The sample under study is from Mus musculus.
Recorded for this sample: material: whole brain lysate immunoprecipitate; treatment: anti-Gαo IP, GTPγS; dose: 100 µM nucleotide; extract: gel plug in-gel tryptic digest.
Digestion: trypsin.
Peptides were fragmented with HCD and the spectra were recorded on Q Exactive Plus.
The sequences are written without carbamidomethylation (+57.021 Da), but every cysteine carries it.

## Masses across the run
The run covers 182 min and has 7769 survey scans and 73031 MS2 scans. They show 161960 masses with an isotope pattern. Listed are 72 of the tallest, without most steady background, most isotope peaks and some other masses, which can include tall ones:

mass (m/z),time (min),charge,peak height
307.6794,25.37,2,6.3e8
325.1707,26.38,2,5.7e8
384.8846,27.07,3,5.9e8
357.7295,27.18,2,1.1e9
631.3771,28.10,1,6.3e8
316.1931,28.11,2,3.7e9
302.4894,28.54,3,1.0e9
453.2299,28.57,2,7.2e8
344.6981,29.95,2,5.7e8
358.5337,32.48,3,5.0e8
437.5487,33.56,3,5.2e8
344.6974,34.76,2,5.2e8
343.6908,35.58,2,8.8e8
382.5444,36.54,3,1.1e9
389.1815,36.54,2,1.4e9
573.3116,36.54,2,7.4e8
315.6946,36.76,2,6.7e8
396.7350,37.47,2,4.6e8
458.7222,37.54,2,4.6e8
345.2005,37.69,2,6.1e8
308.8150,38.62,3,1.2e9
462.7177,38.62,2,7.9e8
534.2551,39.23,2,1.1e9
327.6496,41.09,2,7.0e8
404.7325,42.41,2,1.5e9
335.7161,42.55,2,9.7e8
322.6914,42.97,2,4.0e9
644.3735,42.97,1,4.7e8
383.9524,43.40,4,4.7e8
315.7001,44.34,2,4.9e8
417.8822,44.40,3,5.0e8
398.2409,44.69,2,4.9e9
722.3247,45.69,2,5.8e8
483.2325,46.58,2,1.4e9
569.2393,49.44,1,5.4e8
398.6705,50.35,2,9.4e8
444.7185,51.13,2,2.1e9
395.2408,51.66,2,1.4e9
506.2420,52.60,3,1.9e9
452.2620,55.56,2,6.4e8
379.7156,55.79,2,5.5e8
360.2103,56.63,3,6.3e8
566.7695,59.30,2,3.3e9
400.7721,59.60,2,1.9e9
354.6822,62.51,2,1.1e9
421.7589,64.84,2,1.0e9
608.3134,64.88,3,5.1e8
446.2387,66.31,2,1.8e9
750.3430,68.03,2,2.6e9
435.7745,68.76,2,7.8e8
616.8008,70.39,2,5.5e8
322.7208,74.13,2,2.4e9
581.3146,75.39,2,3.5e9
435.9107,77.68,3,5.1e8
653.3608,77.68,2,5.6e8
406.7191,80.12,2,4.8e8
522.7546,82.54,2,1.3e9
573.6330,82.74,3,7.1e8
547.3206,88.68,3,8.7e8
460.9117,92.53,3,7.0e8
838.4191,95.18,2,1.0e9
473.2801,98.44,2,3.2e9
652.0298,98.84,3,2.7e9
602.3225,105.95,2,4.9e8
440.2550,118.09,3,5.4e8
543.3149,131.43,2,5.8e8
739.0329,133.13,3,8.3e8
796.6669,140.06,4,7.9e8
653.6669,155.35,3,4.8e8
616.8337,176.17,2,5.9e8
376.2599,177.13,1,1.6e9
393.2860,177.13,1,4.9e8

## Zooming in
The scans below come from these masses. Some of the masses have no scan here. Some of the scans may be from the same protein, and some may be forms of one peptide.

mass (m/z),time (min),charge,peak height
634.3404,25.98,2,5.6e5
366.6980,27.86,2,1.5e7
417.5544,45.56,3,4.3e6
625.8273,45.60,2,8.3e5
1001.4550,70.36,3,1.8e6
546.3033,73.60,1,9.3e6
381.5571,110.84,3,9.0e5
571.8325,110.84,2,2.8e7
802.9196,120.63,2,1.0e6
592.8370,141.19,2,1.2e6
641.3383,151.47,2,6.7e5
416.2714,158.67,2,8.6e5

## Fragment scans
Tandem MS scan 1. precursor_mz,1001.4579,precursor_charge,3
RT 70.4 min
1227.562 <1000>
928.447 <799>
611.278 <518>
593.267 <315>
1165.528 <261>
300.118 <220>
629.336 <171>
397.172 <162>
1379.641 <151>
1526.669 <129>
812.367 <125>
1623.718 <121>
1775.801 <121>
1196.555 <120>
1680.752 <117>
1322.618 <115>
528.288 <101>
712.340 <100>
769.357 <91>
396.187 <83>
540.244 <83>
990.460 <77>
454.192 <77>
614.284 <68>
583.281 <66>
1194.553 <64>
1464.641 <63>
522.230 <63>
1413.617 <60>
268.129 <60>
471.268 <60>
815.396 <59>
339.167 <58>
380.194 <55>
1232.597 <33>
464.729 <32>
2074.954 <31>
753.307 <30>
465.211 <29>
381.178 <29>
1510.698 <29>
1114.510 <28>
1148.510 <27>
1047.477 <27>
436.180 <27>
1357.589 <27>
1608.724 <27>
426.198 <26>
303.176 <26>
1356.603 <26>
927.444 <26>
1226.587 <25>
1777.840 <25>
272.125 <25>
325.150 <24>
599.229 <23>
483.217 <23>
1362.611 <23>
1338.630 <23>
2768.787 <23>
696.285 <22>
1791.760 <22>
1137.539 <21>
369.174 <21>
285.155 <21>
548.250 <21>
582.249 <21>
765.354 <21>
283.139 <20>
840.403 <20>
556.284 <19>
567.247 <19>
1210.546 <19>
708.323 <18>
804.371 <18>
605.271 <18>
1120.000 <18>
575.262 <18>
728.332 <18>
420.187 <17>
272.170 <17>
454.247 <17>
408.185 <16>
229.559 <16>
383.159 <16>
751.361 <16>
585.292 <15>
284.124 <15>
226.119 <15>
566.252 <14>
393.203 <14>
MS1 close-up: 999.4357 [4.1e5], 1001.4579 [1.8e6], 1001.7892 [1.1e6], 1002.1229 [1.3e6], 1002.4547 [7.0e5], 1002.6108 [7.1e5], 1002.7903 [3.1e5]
Candidate: no peptide assigned

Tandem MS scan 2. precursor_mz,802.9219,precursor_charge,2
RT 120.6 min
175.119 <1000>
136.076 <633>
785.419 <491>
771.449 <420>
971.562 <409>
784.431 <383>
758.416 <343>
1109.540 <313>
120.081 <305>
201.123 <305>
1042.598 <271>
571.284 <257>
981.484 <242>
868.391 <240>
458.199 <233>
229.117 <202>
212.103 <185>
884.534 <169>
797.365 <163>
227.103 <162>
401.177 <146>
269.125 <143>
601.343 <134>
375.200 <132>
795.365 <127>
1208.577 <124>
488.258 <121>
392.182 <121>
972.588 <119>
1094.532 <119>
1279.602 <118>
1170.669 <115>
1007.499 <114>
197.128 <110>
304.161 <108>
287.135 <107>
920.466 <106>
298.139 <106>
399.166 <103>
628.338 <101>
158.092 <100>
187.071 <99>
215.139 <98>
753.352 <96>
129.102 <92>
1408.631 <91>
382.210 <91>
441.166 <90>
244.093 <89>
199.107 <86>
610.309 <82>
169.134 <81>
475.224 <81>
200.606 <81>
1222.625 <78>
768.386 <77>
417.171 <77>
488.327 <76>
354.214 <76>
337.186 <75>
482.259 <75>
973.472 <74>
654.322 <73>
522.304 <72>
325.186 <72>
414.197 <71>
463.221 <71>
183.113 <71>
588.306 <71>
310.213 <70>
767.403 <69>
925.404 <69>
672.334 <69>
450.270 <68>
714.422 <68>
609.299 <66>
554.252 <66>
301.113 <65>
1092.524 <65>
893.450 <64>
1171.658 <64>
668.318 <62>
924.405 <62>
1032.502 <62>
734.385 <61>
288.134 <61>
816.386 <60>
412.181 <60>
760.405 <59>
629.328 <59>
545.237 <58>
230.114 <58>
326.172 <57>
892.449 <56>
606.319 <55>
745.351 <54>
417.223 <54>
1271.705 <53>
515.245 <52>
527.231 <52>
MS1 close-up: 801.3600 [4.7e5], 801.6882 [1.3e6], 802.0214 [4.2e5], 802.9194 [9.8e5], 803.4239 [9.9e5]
Candidate: EGFTQASLGLLANQR - 0.99
Protein: Syndetin (Vps50, Q8CI71)
Annotated peaks:
120.081,imm. F
158.092,y1-NH3
175.119,y1
187.071,b2
269.125,internal QAS-H2O
287.135,internal QAS
417.171,b4-H2O
417.223,y3
488.258,y4
545.237,b5-H2O
601.343,y5
714.422,y6
771.449,y7
816.386,b8-H2O
884.534,y8
971.562,y9
1042.598,y10
1170.669,y11
1271.705,y12

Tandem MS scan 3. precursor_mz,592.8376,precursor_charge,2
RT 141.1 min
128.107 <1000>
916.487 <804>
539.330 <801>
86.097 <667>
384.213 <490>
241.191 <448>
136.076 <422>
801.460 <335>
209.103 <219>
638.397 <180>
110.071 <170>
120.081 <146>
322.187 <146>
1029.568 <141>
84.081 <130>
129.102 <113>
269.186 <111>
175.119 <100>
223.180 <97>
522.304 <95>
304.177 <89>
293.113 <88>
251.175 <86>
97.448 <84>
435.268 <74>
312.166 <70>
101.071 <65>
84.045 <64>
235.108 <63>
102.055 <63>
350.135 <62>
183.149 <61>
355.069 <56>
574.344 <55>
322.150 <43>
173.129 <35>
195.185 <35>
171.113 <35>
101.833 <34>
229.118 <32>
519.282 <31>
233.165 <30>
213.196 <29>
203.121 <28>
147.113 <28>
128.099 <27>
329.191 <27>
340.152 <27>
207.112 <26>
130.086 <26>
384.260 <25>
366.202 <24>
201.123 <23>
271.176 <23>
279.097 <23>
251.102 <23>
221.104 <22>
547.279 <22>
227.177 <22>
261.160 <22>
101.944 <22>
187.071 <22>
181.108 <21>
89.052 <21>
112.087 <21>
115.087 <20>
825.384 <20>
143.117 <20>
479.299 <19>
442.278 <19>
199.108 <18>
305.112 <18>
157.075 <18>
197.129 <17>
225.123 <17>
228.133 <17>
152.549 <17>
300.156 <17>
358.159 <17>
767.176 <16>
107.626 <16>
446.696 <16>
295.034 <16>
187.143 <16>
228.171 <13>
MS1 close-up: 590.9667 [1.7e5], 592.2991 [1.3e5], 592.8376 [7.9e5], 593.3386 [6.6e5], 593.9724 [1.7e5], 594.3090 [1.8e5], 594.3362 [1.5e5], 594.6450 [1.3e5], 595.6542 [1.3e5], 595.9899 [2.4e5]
Candidate: [Acetyl]-LLDYVPIGPR - 0.85; anything else - 0.15
Protein: Vesicle-fusing ATPase (Nsf, P46460)
Annotated peaks:
86.097,imm. L/I
112.087,imm. R-NH3
128.107,a1
136.076,imm. Y
143.117,internal IG-CO
171.113,internal IG
175.119,y1
197.129,internal VP
201.123,internal LD-CO
229.118,internal LD
241.191,a2
251.102,internal DY-CO
251.175,b2-H2O
269.186,b2
279.097,internal DY
312.166,y3-NH3
329.191,y3
366.202,b3-H2O
384.213,b3
442.278,y4
519.282,a4
522.304,y5-NH3
539.330,y5
547.279,b4
638.397,y6
801.460,y7
916.487,y8
1029.568,y9

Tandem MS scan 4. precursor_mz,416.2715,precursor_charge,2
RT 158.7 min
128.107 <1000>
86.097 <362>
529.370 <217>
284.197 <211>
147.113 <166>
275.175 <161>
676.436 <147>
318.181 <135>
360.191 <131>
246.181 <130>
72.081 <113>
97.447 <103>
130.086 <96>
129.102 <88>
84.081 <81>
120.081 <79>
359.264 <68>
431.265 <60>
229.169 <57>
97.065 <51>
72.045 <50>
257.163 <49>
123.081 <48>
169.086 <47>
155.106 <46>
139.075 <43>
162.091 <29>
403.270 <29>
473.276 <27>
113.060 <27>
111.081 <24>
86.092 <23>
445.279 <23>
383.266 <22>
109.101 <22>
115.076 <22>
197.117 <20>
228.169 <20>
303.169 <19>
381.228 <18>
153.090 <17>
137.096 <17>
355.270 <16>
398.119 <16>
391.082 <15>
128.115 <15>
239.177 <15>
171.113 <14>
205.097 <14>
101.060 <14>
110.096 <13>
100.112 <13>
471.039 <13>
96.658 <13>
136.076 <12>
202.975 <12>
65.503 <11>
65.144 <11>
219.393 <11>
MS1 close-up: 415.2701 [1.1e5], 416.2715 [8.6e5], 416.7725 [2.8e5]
Candidate: [Acetyl]-LFGLLVK - 0.90
Protein: Vesicle-fusing ATPase (Nsf, P46460) (or a close relative)
Annotated peaks:
72.081,imm. V
84.081,imm. K-NH3
86.097,imm. L/I
120.081,imm. F
128.107,a1
129.102,y1-H2O
130.086,y1-NH3
147.113,y1
171.113,internal GL
205.097,internal FG
228.169,y2-H2O
246.181,y2
275.175,a2
284.197,internal GLL
303.169,b2
318.181,internal FGL
359.264,y3
360.191,b3
383.266,internal GLLV
431.265,internal FGLL
445.279,a4
473.276,b4
529.370,y5
676.436,y6

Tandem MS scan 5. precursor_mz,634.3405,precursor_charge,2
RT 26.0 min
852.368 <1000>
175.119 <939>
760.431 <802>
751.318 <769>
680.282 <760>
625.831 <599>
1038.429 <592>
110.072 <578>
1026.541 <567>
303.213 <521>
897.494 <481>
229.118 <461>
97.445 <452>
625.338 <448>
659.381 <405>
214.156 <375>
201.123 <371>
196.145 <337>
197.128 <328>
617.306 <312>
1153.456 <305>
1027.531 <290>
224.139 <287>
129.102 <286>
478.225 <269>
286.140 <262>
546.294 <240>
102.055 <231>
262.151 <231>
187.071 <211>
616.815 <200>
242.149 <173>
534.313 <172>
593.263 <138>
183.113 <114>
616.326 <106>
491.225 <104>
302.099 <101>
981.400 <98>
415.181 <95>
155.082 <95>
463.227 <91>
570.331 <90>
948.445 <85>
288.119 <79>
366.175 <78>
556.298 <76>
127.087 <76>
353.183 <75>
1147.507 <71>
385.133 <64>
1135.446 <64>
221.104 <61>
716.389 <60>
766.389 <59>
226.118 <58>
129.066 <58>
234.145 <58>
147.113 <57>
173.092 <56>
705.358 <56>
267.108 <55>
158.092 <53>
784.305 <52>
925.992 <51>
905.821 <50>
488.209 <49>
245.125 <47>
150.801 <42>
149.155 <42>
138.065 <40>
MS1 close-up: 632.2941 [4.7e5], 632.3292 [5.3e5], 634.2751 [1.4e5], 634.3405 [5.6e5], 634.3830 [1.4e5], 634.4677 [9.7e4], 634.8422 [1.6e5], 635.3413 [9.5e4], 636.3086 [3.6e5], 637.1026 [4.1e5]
Candidate: QIEHTLNEKR - 0.99
Protein: cAMP-dependent protein kinase catalytic subunit beta (Prkacb, P68181) (or a close relative)
Annotated peaks:
102.055,imm. E
110.072,imm. H
158.092,y1-NH3
175.119,y1
214.156,a2
224.139,b2-H2O
242.149,b2
267.108,internal EH
303.213,y2
353.183,b3-H2O
491.225,b4-NH3
546.294,y4
625.338,prec-H2O++
625.831,prec-NH3++
659.381,y5
705.358,b6-NH3
760.431,y6
897.494,y7
948.445,b8-NH3
1026.541,y8

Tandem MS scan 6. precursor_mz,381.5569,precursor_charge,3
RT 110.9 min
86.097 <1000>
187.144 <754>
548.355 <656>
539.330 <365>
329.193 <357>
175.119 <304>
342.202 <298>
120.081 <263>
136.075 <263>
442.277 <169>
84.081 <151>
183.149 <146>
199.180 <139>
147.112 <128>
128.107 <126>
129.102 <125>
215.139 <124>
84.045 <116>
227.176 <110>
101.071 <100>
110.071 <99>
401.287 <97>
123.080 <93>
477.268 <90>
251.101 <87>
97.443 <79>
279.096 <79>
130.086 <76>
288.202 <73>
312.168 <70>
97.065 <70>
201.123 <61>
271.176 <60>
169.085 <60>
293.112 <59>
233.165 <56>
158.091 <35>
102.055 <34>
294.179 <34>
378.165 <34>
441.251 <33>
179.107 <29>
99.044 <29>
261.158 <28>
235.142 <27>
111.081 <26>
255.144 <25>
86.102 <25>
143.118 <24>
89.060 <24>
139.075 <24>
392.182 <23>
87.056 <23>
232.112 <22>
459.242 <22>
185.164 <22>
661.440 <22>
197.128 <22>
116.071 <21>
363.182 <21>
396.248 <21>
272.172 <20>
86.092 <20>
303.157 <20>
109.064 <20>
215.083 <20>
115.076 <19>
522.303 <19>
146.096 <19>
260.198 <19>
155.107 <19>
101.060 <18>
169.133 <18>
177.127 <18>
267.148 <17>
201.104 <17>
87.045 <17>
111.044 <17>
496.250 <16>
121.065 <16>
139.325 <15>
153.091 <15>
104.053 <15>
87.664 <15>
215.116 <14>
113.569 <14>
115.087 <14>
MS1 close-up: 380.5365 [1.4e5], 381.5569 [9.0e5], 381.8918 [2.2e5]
Relative to scan 3, the neutral mass is about 42.01 Da lighter. Recurring here: scan 3's y1, y3, y4 and y5. Moved by the same mass: that scan's b2 to 227.176, b3 to 342.202.
Candidate: LLDYVPIGPR - 0.99
Protein: Vesicle-fusing ATPase (Nsf, P46460)
Annotated peaks:
86.097,imm. L/I
136.075,imm. Y
158.091,y1-NH3
175.119,y1
199.180,a2
227.176,b2
255.144,y2-NH3
272.172,y2
312.168,y3-NH3
329.193,y3
342.202,b3
378.165,internal DYV
392.182,internal LDY
442.277,y4
522.303,y5-NH3
539.330,y5

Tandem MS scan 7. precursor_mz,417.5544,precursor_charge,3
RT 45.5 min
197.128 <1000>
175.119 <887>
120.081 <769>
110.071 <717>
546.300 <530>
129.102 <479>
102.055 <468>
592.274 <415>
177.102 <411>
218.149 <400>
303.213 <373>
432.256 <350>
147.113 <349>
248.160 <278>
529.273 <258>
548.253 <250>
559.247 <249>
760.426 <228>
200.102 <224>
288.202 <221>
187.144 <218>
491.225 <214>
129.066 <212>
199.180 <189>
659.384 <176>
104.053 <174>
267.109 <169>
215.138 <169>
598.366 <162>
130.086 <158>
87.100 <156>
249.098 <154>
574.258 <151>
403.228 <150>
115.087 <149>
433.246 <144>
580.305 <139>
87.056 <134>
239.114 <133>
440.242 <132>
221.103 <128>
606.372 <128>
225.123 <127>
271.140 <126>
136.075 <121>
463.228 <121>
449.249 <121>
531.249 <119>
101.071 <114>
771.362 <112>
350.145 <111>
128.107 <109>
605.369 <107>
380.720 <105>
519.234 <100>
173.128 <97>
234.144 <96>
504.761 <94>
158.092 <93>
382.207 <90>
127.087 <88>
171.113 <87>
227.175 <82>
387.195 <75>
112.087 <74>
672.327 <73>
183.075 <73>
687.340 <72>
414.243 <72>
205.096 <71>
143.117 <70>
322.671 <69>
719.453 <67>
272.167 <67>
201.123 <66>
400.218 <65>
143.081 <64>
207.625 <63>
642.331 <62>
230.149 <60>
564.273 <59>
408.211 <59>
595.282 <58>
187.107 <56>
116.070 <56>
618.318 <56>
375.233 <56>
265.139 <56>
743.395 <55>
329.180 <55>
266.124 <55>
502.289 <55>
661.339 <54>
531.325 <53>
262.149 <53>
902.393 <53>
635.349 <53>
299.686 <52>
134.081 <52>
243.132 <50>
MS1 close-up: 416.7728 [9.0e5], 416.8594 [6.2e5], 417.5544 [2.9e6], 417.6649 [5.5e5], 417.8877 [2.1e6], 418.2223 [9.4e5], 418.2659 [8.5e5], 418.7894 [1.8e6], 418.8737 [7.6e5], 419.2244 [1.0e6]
Compared with scan 5, the neutral mass is about 17.03 Da lighter. Shared peaks include that scan's y1, y2, y4, y5 and y6. Moved by the same mass: that scan's b2 to 225.123.
Candidate: [Gln->pyro-Glu]-QIEHTLNEKR - 0.99
Protein: cAMP-dependent protein kinase catalytic subunit beta (Prkacb, P68181) (or a close relative)
Annotated peaks:
87.056,imm. N
101.071,imm. Q
102.055,imm. E
110.071,imm. H
112.087,imm. R-NH3
158.092,y1-NH3
175.119,y1
197.128,a2
207.625,y3-H2O++
225.123,b2
265.139,y4-NH3++
303.213,y2
329.180,internal TLN
380.720,y6++
414.243,y3-H2O
432.256,y3
440.242,y7-H2O++
449.249,y7++
463.228,a4
491.225,b4
504.761,y8-H2O++
529.273,y4-NH3
546.300,y4
574.258,b5-H2O
592.274,b5
659.384,y5
687.340,b6-H2O
760.426,y6

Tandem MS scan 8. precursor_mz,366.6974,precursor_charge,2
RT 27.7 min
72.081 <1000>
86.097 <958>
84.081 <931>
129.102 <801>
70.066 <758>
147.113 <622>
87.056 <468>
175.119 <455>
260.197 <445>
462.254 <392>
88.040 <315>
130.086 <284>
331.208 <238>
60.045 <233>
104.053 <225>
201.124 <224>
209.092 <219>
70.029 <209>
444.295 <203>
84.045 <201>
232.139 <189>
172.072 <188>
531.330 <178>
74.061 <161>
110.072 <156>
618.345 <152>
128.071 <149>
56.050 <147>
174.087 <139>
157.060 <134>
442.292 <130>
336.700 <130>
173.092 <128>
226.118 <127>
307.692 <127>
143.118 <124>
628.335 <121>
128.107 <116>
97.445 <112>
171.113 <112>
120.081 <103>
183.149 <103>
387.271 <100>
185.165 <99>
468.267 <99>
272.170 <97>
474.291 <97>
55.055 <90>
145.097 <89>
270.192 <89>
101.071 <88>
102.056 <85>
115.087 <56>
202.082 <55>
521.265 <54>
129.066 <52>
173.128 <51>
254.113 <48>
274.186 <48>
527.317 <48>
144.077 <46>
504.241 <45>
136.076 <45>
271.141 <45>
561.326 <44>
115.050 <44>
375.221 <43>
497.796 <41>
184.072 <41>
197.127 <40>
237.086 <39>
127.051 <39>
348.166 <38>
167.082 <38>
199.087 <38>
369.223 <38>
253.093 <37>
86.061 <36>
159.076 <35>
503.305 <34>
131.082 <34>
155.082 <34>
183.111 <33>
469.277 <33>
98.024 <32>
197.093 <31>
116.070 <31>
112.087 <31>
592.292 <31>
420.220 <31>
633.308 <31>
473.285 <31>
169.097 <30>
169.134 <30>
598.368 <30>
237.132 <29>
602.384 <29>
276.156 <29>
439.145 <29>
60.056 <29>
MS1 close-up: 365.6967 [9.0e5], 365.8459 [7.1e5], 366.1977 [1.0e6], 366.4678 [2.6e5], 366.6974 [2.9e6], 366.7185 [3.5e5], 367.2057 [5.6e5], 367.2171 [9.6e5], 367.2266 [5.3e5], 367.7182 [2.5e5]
Candidate: NGVSDIK - 0.99
Protein: cAMP-dependent protein kinase catalytic subunit beta (Prkacb, P68181)
Annotated peaks:
60.045,imm. S
72.081,imm. V
84.081,imm. K-NH3
86.097,imm. L/I
87.056,a1
88.040,imm. D
129.102,y1-H2O
130.086,y1-NH3
144.077,a2
147.113,y1
172.072,b2
254.113,b3-NH3
260.197,y2
271.141,b3
375.221,y3
462.254,y4
561.326,y5
618.345,y6

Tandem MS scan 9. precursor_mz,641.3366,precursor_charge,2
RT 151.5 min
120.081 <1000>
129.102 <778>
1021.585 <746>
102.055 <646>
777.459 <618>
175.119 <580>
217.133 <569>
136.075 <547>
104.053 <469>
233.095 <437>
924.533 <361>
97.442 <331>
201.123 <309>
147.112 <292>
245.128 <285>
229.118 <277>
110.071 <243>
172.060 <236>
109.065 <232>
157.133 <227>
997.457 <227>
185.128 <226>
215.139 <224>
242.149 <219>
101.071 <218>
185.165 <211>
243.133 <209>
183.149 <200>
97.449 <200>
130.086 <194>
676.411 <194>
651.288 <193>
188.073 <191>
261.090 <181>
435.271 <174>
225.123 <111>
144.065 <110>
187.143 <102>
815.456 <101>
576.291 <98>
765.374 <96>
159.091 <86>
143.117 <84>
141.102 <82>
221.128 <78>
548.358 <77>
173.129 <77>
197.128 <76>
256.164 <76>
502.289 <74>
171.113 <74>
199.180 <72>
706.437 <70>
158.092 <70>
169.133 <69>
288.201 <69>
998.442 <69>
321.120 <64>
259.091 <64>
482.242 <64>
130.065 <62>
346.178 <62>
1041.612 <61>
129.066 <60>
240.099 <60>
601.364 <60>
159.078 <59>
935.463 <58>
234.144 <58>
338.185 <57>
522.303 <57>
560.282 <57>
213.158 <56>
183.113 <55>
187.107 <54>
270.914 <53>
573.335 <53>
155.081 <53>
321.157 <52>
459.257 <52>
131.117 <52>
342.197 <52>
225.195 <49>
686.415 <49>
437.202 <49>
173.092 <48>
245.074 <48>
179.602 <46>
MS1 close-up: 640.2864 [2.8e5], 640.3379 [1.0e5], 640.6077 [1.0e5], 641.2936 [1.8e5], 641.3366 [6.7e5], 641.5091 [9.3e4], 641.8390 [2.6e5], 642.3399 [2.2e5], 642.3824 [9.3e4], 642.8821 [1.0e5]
Candidate: MEPFTQIFLR - 0.99
Protein: WD repeat and FYVE domain-containing protein 3 (Wdfy3, Q6VNB8)
Annotated peaks:
101.071,imm. Q
102.055,imm. E
104.053,imm. M
120.081,imm. F
158.092,y1-NH3
175.119,y1
233.095,a2
261.090,b2
288.201,y2
346.178,internal PFT
435.271,y3
502.289,y8-H2O++
548.358,y4
676.411,y5
777.459,y6
924.533,y7
1021.585,y8

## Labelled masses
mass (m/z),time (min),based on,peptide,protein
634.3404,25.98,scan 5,QIEHTLNEKR,Prkacb (or a close relative)
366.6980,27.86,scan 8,NGVSDIK,Prkacb
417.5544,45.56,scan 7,[Gln->pyro-Glu]-QIEHTLNEKR,Prkacb (or a close relative)
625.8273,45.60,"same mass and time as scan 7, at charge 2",[Gln->pyro-Glu]-QIEHTLNEKR,Prkacb (or a close relative)
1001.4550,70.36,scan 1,unknown,-
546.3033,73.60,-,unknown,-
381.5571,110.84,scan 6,LLDYVPIGPR,Nsf
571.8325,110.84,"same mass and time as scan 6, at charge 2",LLDYVPIGPR,Nsf
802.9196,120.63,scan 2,EGFTQASLGLLANQR,Vps50
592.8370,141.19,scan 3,[Acetyl]-LLDYVPIGPR,Nsf
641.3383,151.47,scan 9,MEPFTQIFLR,Wdfy3
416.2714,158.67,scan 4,[Acetyl]-LFGLLVK,Nsf (or a close relative)

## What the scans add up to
- Scans 3, 4 and 6: 2 peptides of Vesicle-fusing ATPase (Nsf, P46460). These scans cover residues 144-150 and 608-617 of its 744 residues. 1 of the peptides could also come from a close relative.
- Scans 5, 7 and 8: 2 peptides of cAMP-dependent protein kinase catalytic subunit beta (Prkacb, P68181). These scans cover residues 85-94 and 287-293 of its 351 residues. 1 of the peptides could also come from a close relative.